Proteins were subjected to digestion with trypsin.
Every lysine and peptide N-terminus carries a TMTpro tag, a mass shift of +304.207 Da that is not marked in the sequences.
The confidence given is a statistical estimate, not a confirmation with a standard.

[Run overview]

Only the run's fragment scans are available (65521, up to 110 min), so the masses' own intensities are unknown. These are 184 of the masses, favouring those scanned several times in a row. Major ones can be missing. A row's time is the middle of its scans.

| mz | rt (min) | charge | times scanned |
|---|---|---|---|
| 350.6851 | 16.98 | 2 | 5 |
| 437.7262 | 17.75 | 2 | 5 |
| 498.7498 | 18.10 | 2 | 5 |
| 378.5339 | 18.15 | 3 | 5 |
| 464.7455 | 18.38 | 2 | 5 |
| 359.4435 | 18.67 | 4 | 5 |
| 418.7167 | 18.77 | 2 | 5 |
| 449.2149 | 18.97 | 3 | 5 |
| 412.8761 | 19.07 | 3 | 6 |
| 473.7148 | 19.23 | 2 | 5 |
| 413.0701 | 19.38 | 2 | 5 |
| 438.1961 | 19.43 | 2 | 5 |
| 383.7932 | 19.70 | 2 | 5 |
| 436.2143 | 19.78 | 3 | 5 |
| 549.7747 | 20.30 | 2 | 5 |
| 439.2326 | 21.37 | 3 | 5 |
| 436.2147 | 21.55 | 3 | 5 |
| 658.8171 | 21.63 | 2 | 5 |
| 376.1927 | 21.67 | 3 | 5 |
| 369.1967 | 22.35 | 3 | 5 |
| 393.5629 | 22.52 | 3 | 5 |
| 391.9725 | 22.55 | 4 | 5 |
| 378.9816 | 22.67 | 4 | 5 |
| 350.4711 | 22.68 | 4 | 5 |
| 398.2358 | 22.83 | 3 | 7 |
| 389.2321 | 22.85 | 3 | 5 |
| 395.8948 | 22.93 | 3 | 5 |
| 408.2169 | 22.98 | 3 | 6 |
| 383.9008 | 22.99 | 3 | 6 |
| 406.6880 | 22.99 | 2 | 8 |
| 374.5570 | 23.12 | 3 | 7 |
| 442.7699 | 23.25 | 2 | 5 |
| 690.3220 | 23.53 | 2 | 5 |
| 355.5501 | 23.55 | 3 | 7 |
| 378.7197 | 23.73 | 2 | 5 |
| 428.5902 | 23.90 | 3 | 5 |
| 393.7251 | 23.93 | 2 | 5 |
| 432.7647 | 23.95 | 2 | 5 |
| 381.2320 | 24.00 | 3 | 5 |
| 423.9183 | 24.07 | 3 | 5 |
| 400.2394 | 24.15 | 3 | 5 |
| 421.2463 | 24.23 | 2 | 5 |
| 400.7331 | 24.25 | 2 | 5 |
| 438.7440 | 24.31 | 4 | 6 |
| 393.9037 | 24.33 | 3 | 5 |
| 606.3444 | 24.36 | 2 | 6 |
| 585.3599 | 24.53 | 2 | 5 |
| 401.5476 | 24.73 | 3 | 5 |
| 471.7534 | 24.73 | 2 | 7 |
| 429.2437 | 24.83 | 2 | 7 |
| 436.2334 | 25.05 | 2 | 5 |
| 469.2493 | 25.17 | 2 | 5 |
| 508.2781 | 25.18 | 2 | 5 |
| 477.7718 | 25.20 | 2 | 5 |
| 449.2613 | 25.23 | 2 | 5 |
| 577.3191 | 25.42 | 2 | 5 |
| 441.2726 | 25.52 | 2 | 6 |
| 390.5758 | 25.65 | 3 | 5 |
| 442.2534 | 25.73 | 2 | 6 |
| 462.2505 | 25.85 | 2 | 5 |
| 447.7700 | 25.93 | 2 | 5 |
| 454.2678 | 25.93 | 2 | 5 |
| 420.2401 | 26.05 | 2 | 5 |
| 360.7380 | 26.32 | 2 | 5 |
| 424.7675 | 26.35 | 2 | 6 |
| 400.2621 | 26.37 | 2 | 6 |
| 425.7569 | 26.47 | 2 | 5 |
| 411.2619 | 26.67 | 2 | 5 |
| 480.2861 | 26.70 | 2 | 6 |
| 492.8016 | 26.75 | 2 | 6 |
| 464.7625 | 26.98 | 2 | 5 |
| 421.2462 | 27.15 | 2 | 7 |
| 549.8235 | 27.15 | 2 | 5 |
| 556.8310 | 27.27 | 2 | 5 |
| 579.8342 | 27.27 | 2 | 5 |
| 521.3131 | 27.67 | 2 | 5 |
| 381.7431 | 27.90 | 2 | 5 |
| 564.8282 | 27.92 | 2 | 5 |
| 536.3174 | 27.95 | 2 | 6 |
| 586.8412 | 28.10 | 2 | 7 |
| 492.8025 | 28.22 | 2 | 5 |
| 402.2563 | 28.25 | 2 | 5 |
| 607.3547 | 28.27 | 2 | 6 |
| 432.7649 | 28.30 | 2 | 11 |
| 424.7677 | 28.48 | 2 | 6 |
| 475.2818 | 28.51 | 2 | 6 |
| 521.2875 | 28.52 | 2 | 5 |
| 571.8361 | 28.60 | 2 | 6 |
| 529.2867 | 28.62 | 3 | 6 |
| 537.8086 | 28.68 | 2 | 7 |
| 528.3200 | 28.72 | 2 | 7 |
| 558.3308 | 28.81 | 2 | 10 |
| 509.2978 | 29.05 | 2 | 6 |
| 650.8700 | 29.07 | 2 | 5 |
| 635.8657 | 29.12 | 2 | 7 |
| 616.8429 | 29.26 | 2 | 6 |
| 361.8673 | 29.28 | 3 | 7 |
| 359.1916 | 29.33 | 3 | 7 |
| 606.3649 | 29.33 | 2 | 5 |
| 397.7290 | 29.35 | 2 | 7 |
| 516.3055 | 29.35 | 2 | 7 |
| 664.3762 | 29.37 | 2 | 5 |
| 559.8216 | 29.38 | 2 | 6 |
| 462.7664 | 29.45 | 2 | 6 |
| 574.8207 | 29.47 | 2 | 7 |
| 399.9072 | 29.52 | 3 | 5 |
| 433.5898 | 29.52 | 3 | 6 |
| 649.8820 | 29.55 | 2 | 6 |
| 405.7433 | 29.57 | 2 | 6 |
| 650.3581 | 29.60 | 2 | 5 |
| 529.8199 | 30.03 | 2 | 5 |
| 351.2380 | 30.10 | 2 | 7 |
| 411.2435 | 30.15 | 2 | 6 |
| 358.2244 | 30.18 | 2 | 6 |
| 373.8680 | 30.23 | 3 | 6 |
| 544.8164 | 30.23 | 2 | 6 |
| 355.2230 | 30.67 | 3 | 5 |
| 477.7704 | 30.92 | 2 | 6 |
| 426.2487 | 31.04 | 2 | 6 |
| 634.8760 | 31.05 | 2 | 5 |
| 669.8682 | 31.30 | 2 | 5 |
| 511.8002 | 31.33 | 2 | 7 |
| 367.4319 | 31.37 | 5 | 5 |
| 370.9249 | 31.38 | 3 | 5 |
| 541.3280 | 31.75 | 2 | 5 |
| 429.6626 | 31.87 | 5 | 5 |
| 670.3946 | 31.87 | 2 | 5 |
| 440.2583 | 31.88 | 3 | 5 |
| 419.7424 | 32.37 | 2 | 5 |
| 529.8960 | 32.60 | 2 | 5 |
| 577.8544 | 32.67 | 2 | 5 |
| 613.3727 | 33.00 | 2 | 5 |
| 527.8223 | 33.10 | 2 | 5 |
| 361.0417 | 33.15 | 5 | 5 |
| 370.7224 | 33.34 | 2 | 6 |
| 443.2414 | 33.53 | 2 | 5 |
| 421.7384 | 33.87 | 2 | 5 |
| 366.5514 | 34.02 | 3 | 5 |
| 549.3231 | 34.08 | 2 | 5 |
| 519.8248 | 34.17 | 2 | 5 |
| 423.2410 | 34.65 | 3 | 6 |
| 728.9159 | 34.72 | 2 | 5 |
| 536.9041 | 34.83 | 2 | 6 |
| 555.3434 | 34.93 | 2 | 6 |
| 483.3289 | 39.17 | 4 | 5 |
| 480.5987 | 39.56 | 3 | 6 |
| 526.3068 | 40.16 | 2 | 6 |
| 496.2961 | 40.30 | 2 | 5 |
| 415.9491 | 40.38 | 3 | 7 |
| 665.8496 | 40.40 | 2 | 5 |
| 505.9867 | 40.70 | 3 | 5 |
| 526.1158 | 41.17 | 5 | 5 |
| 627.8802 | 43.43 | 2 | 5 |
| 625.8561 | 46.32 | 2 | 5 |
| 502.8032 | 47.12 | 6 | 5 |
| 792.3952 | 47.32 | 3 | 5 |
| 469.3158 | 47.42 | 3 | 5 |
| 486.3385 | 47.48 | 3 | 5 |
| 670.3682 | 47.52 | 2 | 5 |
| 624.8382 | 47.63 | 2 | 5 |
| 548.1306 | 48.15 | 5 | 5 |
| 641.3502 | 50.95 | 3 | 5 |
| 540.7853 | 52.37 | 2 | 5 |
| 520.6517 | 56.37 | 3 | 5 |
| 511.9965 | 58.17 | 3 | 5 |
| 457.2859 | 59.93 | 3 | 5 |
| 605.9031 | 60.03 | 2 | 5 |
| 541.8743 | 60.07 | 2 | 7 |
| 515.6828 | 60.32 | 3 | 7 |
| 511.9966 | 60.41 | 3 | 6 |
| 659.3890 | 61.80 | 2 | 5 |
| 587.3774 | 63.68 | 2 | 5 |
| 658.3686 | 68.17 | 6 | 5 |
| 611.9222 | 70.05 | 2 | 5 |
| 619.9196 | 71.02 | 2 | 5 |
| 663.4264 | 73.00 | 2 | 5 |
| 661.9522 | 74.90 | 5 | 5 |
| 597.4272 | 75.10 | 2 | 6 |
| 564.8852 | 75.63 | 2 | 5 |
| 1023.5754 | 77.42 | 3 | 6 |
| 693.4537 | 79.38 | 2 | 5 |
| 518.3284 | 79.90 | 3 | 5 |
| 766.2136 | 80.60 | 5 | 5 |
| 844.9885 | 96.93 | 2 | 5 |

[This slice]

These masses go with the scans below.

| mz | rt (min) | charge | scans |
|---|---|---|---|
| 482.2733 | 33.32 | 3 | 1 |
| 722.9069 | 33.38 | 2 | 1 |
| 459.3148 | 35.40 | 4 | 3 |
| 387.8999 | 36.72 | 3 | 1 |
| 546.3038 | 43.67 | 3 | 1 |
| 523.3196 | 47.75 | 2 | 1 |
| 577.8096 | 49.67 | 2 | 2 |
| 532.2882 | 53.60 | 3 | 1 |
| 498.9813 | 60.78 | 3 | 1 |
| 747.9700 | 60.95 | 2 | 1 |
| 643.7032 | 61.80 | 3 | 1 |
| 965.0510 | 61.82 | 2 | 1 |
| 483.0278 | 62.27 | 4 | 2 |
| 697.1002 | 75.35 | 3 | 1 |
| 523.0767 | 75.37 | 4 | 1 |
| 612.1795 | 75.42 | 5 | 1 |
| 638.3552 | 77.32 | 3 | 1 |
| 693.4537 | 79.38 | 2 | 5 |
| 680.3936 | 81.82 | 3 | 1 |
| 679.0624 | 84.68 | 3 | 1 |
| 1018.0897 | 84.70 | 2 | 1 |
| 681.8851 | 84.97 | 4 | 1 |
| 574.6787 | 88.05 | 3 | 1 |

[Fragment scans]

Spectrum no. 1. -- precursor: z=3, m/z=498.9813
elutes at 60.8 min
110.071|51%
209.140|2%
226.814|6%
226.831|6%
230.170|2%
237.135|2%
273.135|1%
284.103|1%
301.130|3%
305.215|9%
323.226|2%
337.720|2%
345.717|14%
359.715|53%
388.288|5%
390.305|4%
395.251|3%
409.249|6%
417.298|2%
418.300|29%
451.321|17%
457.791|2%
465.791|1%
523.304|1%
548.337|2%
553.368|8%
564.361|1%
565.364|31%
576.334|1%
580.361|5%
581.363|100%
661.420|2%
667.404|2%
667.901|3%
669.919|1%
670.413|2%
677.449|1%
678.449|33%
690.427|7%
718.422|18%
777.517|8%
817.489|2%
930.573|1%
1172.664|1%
Putative IDs:
* LYHVLNK [very high, 99%]
Peaks accounted for: H immonium at 110.071; int. HV-CO at 209.140; int. HV at 237.135; int. YH-CO at 273.135; int. YH at 301.130; whole tag at 305.215; b3²⁺ at 359.715; a1 at 390.305; b4²⁺ at 409.249; b1 at 418.300; y1 at 451.321; y5²⁺ at 457.791; b5²⁺ at 465.791; y2-NH3 at 548.337; a2 at 553.368; y2 at 565.364; b2 at 581.363; y3-NH3 at 661.420; y3 at 678.449; a3 at 690.427; b3 at 718.422; y4 at 777.517; b4 at 817.489; b5 at 930.573

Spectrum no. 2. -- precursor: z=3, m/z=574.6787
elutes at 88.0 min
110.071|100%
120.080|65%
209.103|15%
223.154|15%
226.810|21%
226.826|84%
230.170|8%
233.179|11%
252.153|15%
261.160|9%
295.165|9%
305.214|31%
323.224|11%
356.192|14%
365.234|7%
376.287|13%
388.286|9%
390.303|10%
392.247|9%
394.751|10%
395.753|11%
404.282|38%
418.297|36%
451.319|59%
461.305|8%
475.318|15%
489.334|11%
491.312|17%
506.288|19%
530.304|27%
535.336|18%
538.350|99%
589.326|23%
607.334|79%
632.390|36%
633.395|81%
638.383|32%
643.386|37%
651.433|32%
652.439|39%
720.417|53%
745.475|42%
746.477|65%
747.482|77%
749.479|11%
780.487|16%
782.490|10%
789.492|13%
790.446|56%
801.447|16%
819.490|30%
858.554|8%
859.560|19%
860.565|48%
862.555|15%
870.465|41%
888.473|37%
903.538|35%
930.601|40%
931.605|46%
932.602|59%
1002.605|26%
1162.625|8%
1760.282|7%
Putative IDs:
* SNTLVIFINQIR [very high, 99%]
Peaks accounted for: F immonium at 120.080; whole tag at 305.214; int. INQ at 356.192; b1 at 392.247; b2 at 506.288; y4 at 530.304; b3-H2O at 589.326; b3 at 607.334; y5 at 643.386; b4 at 720.417; b5 at 819.490; y7 at 903.538; y8 at 1002.605

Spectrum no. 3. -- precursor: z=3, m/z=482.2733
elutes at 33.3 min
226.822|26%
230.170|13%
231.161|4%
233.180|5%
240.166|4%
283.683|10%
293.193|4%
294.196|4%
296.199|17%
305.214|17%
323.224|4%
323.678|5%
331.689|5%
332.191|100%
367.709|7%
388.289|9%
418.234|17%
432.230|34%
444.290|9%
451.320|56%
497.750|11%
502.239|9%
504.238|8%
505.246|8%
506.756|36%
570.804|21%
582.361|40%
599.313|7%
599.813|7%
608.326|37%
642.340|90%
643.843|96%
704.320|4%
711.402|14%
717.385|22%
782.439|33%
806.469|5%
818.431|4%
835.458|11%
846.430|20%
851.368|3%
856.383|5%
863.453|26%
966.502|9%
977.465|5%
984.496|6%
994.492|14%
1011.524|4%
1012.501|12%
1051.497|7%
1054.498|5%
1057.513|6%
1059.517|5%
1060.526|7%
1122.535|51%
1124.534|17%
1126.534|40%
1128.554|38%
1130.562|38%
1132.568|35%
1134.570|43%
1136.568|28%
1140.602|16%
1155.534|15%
Putative IDs:
* RSDAEMK [very high, 98%]
Peaks accounted for: b1²⁺ at 231.161; whole tag at 305.214; b3-NH3²⁺ at 323.678; b3²⁺ at 332.191; b4²⁺ at 367.709; b5²⁺ at 432.230; y1 at 451.320; b6²⁺ at 497.750; y2 at 582.361; y3 at 711.402; b4-NH3 at 717.385; y4 at 782.439; a5 at 835.458; b5-NH3 at 846.430; b5 at 863.453; a6 at 966.502; b6-NH3 at 977.465; y6 at 984.496; b6 at 994.492

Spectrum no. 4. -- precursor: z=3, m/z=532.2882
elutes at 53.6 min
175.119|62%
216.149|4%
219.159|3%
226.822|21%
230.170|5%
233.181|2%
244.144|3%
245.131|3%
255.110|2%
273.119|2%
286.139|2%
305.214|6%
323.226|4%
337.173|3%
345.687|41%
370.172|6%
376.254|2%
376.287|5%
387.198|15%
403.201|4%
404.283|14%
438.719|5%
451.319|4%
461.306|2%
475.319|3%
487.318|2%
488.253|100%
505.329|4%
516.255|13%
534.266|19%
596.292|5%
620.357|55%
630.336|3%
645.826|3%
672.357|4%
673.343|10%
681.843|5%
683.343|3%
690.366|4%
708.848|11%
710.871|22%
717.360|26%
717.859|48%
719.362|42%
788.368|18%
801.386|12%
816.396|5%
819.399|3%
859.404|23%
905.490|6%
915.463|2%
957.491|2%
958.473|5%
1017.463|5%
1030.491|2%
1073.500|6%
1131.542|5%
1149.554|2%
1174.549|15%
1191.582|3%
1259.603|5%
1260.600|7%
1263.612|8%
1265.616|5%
Putative IDs:
* VTDVADRFPDR [very high, 99%]
Peaks accounted for: y1 at 175.119; y2-NH3 at 273.119; int. DVA at 286.139; whole tag at 305.214; y5-NH3²⁺ at 337.173; y5²⁺ at 345.687; y3-NH3 at 370.172; a1 at 376.287; y3 at 387.198; y6²⁺ at 403.201; b1 at 404.283; y7²⁺ at 438.719; b2-H2O at 487.318; y8²⁺ at 488.253; b2 at 505.329; y4-H2O at 516.255; y4 at 534.266; y10²⁺ at 596.292; b3 at 620.357; y5-H2O at 672.357; y5-NH3 at 673.343; y5 at 690.366; b10²⁺ at 710.871; y6-NH3 at 788.368; y7-NH3 at 859.404; b6 at 905.490; y8-H2O at 957.491; y8-NH3 at 958.473; y9-NH3 at 1073.500; y10-NH3 at 1174.549; y10 at 1191.582

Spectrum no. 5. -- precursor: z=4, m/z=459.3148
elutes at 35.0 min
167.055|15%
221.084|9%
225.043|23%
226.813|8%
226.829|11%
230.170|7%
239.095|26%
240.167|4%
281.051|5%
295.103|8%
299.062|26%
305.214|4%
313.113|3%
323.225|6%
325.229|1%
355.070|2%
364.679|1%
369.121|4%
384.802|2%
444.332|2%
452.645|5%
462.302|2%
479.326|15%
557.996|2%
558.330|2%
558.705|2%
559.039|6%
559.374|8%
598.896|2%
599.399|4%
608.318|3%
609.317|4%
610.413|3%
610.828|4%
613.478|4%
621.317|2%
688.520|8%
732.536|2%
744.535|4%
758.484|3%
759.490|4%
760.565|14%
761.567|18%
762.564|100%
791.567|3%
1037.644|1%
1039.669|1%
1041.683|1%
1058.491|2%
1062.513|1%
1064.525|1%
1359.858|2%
Putative IDs: not identified

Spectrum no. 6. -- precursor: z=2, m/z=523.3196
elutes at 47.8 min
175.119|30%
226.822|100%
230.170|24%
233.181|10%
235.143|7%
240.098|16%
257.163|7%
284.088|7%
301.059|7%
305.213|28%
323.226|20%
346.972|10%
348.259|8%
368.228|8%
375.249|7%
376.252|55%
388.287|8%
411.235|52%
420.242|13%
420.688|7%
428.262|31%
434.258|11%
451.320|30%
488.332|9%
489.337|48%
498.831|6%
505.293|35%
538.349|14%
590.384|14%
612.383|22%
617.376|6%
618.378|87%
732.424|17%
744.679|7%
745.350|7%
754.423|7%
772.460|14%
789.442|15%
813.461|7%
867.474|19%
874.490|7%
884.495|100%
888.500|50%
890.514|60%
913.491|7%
Putative IDs:
* EAIPGVR [low, 50%]
Peaks accounted for: y1 at 175.119; y2-NH3 at 257.163; whole tag at 305.213; y4-NH3 at 411.235; y4 at 428.262; b1 at 434.258; b2 at 505.293; a3 at 590.384; y6 at 612.383; b3 at 618.378; b5 at 772.460

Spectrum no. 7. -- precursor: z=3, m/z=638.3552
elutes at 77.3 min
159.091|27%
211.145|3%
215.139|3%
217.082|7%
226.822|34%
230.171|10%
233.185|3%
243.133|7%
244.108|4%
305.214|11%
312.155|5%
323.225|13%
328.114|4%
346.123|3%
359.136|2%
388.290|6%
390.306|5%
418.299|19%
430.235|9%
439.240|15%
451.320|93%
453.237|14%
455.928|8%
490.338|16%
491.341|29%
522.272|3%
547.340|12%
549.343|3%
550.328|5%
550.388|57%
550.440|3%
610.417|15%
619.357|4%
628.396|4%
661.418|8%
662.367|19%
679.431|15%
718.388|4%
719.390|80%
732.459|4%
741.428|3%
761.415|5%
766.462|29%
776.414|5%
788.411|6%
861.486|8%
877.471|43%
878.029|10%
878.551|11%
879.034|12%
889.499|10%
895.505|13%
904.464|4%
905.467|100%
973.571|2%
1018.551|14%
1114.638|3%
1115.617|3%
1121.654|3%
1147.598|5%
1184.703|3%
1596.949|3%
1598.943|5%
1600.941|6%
Putative IDs:
* LEDGWIESEVK [very high, 99%]
Peaks accounted for: W immonium at 159.091; int. IE-CO at 215.139; int. ES at 217.082; int. IE at 243.133; int. GW at 244.108; whole tag at 305.214; int. ESE-H2O at 328.114; int. ESE at 346.123; int. DGW at 359.136; a1 at 390.306; b1 at 418.299; y1 at 451.320; b2 at 547.340; y2 at 550.388; y3-H2O at 661.418; b3 at 662.367; y3 at 679.431; b4 at 719.390; y4 at 766.462; a5 at 877.471; y5 at 895.505; b5 at 905.467; b6 at 1018.551; b7 at 1147.598

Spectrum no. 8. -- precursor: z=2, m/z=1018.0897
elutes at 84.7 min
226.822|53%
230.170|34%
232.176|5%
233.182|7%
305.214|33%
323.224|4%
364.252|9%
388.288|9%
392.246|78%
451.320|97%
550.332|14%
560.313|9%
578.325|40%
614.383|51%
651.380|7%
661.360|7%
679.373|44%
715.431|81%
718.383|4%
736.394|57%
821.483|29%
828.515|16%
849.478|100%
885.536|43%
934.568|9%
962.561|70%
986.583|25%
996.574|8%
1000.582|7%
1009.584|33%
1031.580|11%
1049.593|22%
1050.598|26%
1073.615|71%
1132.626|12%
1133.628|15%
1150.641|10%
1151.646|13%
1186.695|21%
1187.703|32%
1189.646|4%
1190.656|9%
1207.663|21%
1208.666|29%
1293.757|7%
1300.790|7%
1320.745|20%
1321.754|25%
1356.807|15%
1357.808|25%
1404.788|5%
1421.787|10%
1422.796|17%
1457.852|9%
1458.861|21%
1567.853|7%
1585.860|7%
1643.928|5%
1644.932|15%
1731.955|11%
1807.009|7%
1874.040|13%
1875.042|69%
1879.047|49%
Putative IDs:
* SWTGLISTGITYK [very high, 99%]
Peaks accounted for: whole tag at 305.214; a1 at 364.252; b1 at 392.246; y1 at 451.320; a2 at 550.332; b2-H2O at 560.313; b2 at 578.325; y2 at 614.383; a3 at 651.380; b3-H2O at 661.360; b3 at 679.373; y3 at 715.431; b4-H2O at 718.383; b4 at 736.394; a5 at 821.483; y4 at 828.515; b5 at 849.478; y5 at 885.536; a6 at 934.568; b6 at 962.561; y6 at 986.583; precursor-NH3²⁺ at 1009.584; b7-H2O at 1031.580; b7 at 1049.593; b7+i at 1050.598; y7 at 1073.615; b8-H2O at 1132.626; b8-H2O+i at 1133.628; b8 at 1150.641; b8+i at 1151.646; y8 at 1186.695; b9-H2O at 1189.646; b9 at 1207.663; b9+i at 1208.666; b10 at 1320.745; b10+i at 1321.754; y10 at 1356.807; y10+i at 1357.808; b11 at 1421.787; b11+i at 1422.796; y11 at 1457.852; y12 at 1643.928

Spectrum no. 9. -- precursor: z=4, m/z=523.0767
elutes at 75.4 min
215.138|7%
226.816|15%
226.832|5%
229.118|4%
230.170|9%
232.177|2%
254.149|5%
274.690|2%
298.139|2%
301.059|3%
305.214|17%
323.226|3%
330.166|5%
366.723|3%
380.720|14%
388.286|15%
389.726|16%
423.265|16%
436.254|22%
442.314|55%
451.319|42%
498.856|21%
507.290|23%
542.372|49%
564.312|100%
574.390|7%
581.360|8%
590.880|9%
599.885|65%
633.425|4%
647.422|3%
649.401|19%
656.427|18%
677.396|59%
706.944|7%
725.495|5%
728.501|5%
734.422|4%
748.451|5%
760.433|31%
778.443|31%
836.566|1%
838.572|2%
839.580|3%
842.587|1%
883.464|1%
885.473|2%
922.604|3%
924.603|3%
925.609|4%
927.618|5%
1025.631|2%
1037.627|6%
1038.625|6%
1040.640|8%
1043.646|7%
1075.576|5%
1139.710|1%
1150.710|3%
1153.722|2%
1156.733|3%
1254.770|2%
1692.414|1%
Putative IDs:
* MAGLTLDSLKK [very high, 99%]
Peaks accounted for: int. LT at 215.138; int. LD at 229.118; whole tag at 305.214; int. TLD at 330.166; b1 at 436.254; y2²⁺ at 442.314; y1 at 451.319; y3²⁺ at 498.856; b2 at 507.290; y4²⁺ at 542.372; b3 at 564.312; y5-H2O²⁺ at 590.880; y5²⁺ at 599.885; int. SLK at 633.425; y6-H2O²⁺ at 647.422; a4 at 649.401; y6²⁺ at 656.427; b4 at 677.396; y7²⁺ at 706.944; int. DSLK at 748.451; b5-H2O at 760.433; b5 at 778.443; b8-H2O at 1075.576

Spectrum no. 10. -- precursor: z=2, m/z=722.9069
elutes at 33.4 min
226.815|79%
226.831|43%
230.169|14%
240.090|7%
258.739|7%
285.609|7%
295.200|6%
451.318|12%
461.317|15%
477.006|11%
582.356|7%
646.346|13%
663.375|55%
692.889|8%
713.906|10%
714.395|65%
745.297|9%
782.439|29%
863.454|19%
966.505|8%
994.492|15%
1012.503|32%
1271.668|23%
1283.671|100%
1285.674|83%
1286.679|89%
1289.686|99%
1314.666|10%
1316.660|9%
The same neutral mass as scan 3, at another charge and at about the same time. Recurring here: that scan's b5, b6, y1, y2 and y4.
Putative IDs:
* RSDAEMK [high, 90%]
Peaks accounted for: y1 at 451.318; b1 at 461.317; y2 at 582.356; b3-NH3 at 646.346; b3 at 663.375; precursor-H2O²⁺ at 713.906; precursor-NH3²⁺ at 714.395; y4 at 782.439; b5 at 863.454; a6 at 966.505; b6 at 994.492

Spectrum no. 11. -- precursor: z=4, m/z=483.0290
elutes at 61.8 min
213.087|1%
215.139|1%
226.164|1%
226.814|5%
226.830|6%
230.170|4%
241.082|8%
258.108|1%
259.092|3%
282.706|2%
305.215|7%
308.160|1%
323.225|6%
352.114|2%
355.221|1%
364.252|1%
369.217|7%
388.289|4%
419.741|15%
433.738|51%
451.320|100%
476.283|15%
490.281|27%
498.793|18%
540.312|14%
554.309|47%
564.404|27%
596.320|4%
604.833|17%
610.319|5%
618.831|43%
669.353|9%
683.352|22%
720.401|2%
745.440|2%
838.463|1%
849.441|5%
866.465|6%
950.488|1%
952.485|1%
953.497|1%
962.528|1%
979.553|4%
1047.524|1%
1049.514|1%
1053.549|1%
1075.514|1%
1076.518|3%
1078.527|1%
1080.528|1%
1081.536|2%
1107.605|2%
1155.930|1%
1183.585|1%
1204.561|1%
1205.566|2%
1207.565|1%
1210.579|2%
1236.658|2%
Putative IDs:
* RFEEIQEEIK [very high, 99%]
Peaks accounted for: y1²⁺ at 226.164; int. EE-H2O at 241.082; int. QE at 258.108; int. EE at 259.092; y2²⁺ at 282.706; whole tag at 305.215; b3²⁺ at 369.217; b4²⁺ at 433.738; y1 at 451.320; b5²⁺ at 490.281; b6²⁺ at 554.309; y2 at 564.404; b7-NH3²⁺ at 610.319; b7²⁺ at 618.831; b8²⁺ at 683.352; b3-NH3 at 720.401; b4-NH3 at 849.441; b4 at 866.465; b5-NH3 at 962.528; b5 at 979.553; b6 at 1107.605; b7 at 1236.658

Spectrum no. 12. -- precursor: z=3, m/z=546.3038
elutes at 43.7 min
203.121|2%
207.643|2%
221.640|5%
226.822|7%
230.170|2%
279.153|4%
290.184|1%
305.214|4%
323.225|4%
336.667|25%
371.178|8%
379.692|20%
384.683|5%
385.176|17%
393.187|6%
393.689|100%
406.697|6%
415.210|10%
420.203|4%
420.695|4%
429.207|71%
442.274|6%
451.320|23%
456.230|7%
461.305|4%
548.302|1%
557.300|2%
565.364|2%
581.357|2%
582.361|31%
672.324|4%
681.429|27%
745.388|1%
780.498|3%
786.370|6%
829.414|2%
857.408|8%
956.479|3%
Putative IDs:
* HDDNAVVMK [very high, 99%]
Peaks accounted for: b1²⁺ at 221.640; b2²⁺ at 279.153; whole tag at 305.214; b3²⁺ at 336.667; b4-H2O²⁺ at 384.683; b4-NH3²⁺ at 385.176; b4²⁺ at 393.689; b5-H2O²⁺ at 420.203; b5-NH3²⁺ at 420.695; b5²⁺ at 429.207; b1 at 442.274; y1 at 451.320; b2 at 557.300; y2 at 582.361; b3 at 672.324; y3 at 681.429; y4 at 780.498; b4 at 786.370; a5 at 829.414; b5 at 857.408; b6 at 956.479

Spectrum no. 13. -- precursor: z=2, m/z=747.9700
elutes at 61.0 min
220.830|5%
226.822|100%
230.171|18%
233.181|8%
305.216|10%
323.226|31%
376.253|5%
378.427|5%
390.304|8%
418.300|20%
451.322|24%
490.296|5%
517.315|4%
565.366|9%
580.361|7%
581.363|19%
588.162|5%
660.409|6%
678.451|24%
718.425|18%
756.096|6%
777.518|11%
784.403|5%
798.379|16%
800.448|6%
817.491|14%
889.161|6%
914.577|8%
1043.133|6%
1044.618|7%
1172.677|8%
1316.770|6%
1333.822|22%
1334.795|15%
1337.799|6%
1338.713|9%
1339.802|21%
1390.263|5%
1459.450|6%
The same neutral mass as scan 1, in a different charge state and at about the same time. The peaks in common include that scan's b1, b2, b3, b4, y1, y2, y3 and y4.
Putative IDs:
* LYHVLNK [very high, 99%]
Peaks accounted for: whole tag at 305.216; a1 at 390.304; b1 at 418.300; y1 at 451.322; y2 at 565.366; b2 at 581.363; y3 at 678.451; b3 at 718.425; y4 at 777.518; b4 at 817.491; y5 at 914.577; b6 at 1044.618

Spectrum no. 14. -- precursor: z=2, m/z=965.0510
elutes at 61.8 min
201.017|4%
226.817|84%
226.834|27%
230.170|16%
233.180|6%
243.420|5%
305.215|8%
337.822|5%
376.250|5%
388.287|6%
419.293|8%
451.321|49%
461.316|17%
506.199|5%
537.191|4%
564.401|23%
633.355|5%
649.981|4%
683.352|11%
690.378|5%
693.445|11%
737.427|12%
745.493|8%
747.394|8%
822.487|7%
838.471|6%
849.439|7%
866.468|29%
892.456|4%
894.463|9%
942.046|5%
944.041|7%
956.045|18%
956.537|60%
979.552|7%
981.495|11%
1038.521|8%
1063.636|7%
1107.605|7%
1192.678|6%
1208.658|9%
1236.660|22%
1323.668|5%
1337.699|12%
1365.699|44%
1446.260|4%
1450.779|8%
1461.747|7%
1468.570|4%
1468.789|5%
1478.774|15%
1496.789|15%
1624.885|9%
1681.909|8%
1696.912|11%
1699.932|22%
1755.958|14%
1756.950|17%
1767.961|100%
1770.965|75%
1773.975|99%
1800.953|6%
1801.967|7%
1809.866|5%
The same neutral mass as scan 11, in a different charge state and at about the same time. The peaks in common include that scan's b4, b5, b6, b7, b8²⁺, y1 and y2.
Putative IDs:
* RFEEIQEEIK [very high, 99%]
Peaks accounted for: whole tag at 305.215; y1 at 451.321; b1 at 461.316; y2 at 564.401; b8²⁺ at 683.352; y3 at 693.445; b3 at 737.427; y4 at 822.487; a4 at 838.471; b4-NH3 at 849.439; b4 at 866.468; precursor-H2O²⁺ at 956.045; precursor-NH3²⁺ at 956.537; b5 at 979.552; y6 at 1063.636; b6 at 1107.605; y7 at 1192.678; a7 at 1208.658; b7 at 1236.660; a8 at 1337.699; b8 at 1365.699; y9-H2O at 1450.779; b9-NH3 at 1461.747; y9 at 1468.789; b9 at 1478.774

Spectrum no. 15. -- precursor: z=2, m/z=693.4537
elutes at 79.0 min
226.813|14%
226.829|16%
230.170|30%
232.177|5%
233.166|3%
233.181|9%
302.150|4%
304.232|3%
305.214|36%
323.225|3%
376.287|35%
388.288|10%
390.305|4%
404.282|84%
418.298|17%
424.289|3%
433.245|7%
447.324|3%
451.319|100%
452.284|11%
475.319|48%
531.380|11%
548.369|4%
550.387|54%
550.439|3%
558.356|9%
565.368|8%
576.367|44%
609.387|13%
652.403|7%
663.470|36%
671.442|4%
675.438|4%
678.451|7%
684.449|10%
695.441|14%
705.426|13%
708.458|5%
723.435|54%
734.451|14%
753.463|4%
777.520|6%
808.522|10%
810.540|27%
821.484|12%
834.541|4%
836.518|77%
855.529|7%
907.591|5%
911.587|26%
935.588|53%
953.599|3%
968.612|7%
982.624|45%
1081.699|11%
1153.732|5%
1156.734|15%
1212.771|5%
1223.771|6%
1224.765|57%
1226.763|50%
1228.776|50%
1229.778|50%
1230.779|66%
Putative IDs:
* VATFLVK [very high, 99%]
Peaks accounted for: whole tag at 305.214; a1 at 376.287; b1 at 404.282; int. ATFL at 433.245; a2 at 447.324; y1 at 451.319; b2 at 475.319; a3 at 548.369; y2 at 550.387; b3-H2O at 558.356; b3 at 576.367; y3 at 663.470; precursor-H2O²⁺ at 684.449; a4 at 695.441; b4-H2O at 705.426; b4 at 723.435; a5 at 808.522; y4 at 810.540; b5 at 836.518; a6 at 907.591; y5 at 911.587; b6 at 935.588; y6 at 982.624
Probably co-isolated: LIFVGTK, 2+, precursor 693.45. Ions: b2 at 531.380; y3 at 609.387; b3 at 678.451; y4 at 708.458; b4 at 777.520; b5 at 834.541; y5 at 855.529; y6 at 968.612

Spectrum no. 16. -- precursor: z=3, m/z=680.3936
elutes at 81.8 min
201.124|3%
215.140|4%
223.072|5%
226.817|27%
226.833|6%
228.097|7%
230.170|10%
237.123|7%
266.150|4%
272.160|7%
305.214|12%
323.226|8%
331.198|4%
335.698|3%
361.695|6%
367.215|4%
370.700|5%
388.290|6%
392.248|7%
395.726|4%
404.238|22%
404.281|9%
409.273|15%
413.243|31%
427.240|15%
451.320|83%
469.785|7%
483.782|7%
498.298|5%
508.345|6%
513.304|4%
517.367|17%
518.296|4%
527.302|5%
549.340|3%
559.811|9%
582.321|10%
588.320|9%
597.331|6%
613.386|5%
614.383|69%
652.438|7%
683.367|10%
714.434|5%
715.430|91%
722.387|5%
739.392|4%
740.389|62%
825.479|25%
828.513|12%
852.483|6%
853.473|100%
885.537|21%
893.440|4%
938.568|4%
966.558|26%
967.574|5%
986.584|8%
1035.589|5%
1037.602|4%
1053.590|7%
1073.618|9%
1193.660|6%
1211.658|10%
Against scan 8, this peptide measures about 3.99 Da heavier. Recurring here: that scan's b1, y1, y2, y3, y4, y5, y6 and y7. Moved by the same mass: scan 8's b2 to 582.321, b3 to 683.367, b4 to 740.389, b5 to 853.473, b6 to 966.558.
Putative IDs:
* SW[+3.9949]TGLISTGITYK [high, 90%]
Peaks accounted for: int. IS at 201.124; int. IT at 215.140; int. TGL at 272.160; whole tag at 305.214; b1 at 392.248; y1 at 451.320; b2 at 582.321; y2 at 614.383; b3 at 683.367; y3 at 715.430; b4 at 740.389; a5 at 825.479; y4 at 828.513; b5 at 853.473; y5 at 885.537; a6 at 938.568; b6 at 966.558; y6 at 986.584; b7 at 1053.590; y7 at 1073.618; b9 at 1211.658

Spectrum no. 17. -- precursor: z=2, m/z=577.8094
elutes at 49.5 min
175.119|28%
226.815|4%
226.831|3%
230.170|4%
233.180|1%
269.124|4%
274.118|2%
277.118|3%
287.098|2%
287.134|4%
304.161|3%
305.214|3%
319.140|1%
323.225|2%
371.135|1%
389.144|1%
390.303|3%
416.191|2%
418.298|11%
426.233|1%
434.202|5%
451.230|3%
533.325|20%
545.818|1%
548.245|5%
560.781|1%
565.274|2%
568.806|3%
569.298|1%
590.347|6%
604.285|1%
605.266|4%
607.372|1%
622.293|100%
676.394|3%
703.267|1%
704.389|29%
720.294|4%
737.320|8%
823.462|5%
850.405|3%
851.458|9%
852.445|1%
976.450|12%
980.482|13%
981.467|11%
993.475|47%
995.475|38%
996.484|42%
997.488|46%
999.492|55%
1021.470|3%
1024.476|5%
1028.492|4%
Putative IDs:
* LDGNFER [very high, 99%]
Peaks accounted for: y1 at 175.119; int. FE at 277.118; int. DGN at 287.098; y2-NH3 at 287.134; y2 at 304.161; whole tag at 305.214; int. GNF at 319.140; a1 at 390.303; b1 at 418.298; y3-NH3 at 434.202; y3 at 451.230; b2 at 533.325; y4-NH3 at 548.245; y4 at 565.274; precursor-H2O²⁺ at 568.806; precursor-NH3²⁺ at 569.298; b3 at 590.347; y5-H2O at 604.285; y5-NH3 at 605.266; y5 at 622.293; a4 at 676.394; b4 at 704.389; y6-NH3 at 720.294; y6 at 737.320; a5 at 823.462; b5 at 851.458

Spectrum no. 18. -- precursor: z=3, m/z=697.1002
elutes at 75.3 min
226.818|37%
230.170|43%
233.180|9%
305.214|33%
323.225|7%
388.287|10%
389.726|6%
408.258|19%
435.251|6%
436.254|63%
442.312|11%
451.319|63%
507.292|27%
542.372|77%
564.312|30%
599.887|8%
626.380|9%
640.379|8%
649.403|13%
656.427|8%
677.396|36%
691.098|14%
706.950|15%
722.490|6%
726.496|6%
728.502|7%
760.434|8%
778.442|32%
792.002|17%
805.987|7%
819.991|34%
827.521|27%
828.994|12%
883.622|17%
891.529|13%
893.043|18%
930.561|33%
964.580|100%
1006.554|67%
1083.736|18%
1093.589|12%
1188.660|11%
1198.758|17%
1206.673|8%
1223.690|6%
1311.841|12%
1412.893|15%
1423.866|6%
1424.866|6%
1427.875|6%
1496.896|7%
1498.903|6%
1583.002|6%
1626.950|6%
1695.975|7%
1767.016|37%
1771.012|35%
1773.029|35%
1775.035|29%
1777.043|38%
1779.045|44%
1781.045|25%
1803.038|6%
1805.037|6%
The same neutral mass as scan 9, at another charge and at about the same time. Recurring here: that scan's b4, b5, y1, y2²⁺, y4²⁺, y5²⁺, y6²⁺ and y7²⁺.
Putative IDs:
* MAGLTLDSLKK [very high, 99%]
Peaks accounted for: whole tag at 305.214; a1 at 408.258; b1 at 436.254; y2²⁺ at 442.312; y1 at 451.319; b2 at 507.292; y4²⁺ at 542.372; b3 at 564.312; y5²⁺ at 599.887; a4 at 649.403; y6²⁺ at 656.427; b4 at 677.396; precursor-H2O³⁺ at 691.098; y7²⁺ at 706.950; b5-H2O at 760.434; b5 at 778.442; y9²⁺ at 792.002; b10²⁺ at 819.991; y10²⁺ at 827.521; y2 at 883.622; b6 at 891.529; b7 at 1006.554; y4 at 1083.736; b8 at 1093.589; b9-H2O at 1188.660; y5 at 1198.758; b9 at 1206.673; y6 at 1311.841; y7 at 1412.893; y9 at 1583.002

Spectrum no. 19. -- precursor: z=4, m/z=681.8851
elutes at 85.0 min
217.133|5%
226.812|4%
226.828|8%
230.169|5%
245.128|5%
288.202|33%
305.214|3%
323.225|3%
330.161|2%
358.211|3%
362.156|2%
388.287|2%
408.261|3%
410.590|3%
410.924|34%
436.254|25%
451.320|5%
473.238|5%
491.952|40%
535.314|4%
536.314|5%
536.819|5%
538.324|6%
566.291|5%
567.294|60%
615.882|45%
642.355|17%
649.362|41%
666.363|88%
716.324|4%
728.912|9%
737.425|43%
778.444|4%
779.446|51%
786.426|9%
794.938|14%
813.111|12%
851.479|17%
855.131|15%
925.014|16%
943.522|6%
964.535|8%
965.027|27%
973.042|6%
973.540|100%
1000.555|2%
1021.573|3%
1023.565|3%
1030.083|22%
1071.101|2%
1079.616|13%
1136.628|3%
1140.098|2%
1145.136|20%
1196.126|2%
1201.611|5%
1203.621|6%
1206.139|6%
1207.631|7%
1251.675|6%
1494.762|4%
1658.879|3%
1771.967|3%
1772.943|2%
Putative IDs:
* MMVLPFLDAGDKRPQELR [very high, 99%]
Peaks accounted for: int. PF-CO at 217.133; int. PF at 245.128; y2 at 288.202; whole tag at 305.214; int. LPF at 358.211; a1 at 408.261; y7³⁺ at 410.924; b1 at 436.254; int. PFLD at 473.238; y10³⁺ at 491.952; b2 at 567.294; y7²⁺ at 615.882; y5 at 642.355; y14³⁺ at 649.362; b3 at 666.363; y10-NH3²⁺ at 728.912; y10²⁺ at 737.425; b4 at 779.446; y11-NH3²⁺ at 786.426; y11²⁺ at 794.938; b16³⁺ at 813.111; y12²⁺ at 851.479; y13²⁺ at 925.014; y14-H2O²⁺ at 964.535; y14-NH3²⁺ at 965.027; y14²⁺ at 973.540; y15-NH3²⁺ at 1021.573; b6 at 1023.565; y15²⁺ at 1030.083; y16-NH3²⁺ at 1071.101; y16²⁺ at 1079.616; y17-NH3²⁺ at 1136.628; y17²⁺ at 1145.136; b8 at 1251.675; b11 at 1494.762

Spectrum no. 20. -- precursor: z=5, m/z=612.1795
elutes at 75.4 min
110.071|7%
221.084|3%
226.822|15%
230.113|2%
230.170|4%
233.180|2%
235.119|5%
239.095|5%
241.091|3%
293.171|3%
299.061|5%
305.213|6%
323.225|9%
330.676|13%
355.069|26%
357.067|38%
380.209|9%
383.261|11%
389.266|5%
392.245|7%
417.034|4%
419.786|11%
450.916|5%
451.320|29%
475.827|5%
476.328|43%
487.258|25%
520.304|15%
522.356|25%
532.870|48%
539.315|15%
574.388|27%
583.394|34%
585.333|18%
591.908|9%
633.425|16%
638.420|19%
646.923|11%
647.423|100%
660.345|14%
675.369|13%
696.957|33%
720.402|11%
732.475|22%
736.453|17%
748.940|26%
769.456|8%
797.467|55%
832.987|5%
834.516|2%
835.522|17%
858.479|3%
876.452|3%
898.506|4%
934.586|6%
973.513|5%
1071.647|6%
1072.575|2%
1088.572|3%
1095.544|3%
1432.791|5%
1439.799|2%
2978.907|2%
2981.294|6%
Putative IDs:
* KTLLTQVAPPGVTAHVVDVAK [very high, 99%]
Peaks accounted for: H immonium at 110.071; int. TQ at 230.113; whole tag at 305.213; b2²⁺ at 419.786; y1 at 451.320; b3²⁺ at 476.328; y2 at 522.356; b4²⁺ at 532.870; b5-H2O²⁺ at 574.388; b5²⁺ at 583.394; b6-H2O²⁺ at 638.420; b6²⁺ at 647.423; b7²⁺ at 696.957; b8²⁺ at 732.475; y4 at 736.453; y12²⁺ at 748.940; y13²⁺ at 797.467; y14²⁺ at 832.987; y5 at 835.522; y6 at 934.586; y7 at 1071.647

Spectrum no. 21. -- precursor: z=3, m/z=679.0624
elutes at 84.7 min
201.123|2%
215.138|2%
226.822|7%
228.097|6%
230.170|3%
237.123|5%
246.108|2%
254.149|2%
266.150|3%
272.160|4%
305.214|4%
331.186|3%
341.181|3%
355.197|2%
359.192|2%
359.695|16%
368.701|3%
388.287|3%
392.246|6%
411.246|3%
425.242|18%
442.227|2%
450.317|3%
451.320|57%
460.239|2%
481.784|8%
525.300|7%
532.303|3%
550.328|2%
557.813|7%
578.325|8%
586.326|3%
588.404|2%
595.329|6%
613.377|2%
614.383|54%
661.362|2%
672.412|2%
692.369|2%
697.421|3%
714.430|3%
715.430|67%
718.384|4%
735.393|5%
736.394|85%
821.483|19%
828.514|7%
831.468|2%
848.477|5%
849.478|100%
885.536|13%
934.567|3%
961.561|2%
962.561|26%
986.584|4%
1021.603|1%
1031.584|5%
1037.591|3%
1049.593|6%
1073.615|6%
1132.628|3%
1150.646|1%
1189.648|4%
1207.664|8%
The same neutral mass as scan 8, in a different charge state and at about the same time. Shared peaks include scan 8's b9, y1, y2, y3, y4, y5, y6 and y7.
Putative IDs:
* SWTGLISTGITYK [very high, 99%]
Peaks accounted for: int. IS at 201.123; int. IT at 215.138; int. STG-H2O at 228.097; int. STG at 246.108; int. TGL-H2O at 254.149; int. TGL at 272.160; whole tag at 305.214; int. ISTG at 359.192; b1 at 392.246; y1 at 451.320; a2 at 550.328; b2 at 578.325; y2 at 614.383; b3-H2O at 661.362; y3-H2O at 697.421; y3 at 715.430; b4-H2O at 718.384; b4 at 736.394; a5 at 821.483; y4 at 828.514; b5-H2O at 831.468; b5 at 849.478; y5 at 885.536; a6 at 934.567; b6 at 962.561; y6 at 986.584; a7 at 1021.603; b7-H2O at 1031.584; b7 at 1049.593; y7 at 1073.615; b8-H2O at 1132.628; b8 at 1150.646; b9-H2O at 1189.648; b9 at 1207.664

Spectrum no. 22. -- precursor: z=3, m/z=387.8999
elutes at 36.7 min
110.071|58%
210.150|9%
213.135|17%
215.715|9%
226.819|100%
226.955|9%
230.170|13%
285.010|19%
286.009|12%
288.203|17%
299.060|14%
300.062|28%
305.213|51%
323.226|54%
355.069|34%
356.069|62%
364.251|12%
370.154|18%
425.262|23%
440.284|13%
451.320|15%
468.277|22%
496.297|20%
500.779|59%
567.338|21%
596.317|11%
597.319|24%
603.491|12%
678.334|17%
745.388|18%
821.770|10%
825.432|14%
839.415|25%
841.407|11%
Putative IDs: no peptide assigned

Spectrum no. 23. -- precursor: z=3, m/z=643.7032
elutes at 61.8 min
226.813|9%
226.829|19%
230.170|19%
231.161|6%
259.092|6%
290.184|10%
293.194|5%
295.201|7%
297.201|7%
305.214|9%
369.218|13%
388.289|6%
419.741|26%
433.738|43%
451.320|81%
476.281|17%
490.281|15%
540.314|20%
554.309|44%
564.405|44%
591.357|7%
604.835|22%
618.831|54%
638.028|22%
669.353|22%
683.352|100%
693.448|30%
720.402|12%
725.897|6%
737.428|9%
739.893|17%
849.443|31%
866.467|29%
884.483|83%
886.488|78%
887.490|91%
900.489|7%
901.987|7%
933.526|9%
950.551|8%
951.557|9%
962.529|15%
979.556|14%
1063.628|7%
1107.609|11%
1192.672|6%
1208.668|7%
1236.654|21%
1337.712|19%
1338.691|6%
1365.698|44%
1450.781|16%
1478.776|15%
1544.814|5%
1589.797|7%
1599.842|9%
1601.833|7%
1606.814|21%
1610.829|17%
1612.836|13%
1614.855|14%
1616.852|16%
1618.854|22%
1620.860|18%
Same neutral mass as scan 14, in a different charge state and at about the same time. Shared peaks include that scan's b8, b8²⁺, b9, y1, y2, y3, y6 and y7.
Putative IDs:
* RFEEIQEEIK [very high, 99%]
Peaks accounted for: b1²⁺ at 231.161; int. EE at 259.092; whole tag at 305.214; b3²⁺ at 369.218; b4²⁺ at 433.738; y1 at 451.320; b5²⁺ at 490.281; b6²⁺ at 554.309; y2 at 564.405; b2-NH3 at 591.357; b7²⁺ at 618.831; precursor-NH3³⁺ at 638.028; b8²⁺ at 683.352; y3 at 693.448; b3-NH3 at 720.402; y9-H2O²⁺ at 725.897; b3 at 737.428; b9²⁺ at 739.893; b4-NH3 at 849.443; b4 at 866.467; y5-NH3 at 933.526; y5 at 950.551; a5 at 951.557; b5-NH3 at 962.529; b5 at 979.556; y6 at 1063.628; b6 at 1107.609; y7 at 1192.672; b7 at 1236.654; b8 at 1365.698; y9-H2O at 1450.781; b9 at 1478.776

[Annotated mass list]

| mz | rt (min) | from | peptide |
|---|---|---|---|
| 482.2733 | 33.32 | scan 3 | RSDAEMK |
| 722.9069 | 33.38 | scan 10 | RSDAEMK |
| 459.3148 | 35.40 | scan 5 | unassigned |
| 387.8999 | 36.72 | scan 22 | unassigned |
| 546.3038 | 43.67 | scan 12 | HDDNAVVMK |
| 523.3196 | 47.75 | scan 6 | EAIPGVR (only a guess) |
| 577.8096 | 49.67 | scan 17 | LDGNFER |
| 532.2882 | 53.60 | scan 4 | VTDVADRFPDR |
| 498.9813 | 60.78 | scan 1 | LYHVLNK |
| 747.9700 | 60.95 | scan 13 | LYHVLNK |
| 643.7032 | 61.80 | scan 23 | RFEEIQEEIK |
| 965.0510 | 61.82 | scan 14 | RFEEIQEEIK |
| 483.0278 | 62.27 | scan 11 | RFEEIQEEIK |
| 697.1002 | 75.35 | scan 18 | MAGLTLDSLKK |
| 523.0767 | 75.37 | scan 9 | MAGLTLDSLKK |
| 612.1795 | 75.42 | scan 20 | KTLLTQVAPPGVTAHVVDVAK |
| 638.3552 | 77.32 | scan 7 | LEDGWIESEVK |
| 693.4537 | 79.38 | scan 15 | VATFLVK |
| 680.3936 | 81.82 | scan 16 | SW[+3.9949]TGLISTGITYK |
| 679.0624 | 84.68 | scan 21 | SWTGLISTGITYK |
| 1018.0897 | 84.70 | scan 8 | SWTGLISTGITYK |
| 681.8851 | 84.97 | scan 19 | MMVLPFLDAGDKRPQELR |
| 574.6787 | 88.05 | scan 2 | SNTLVIFINQIR |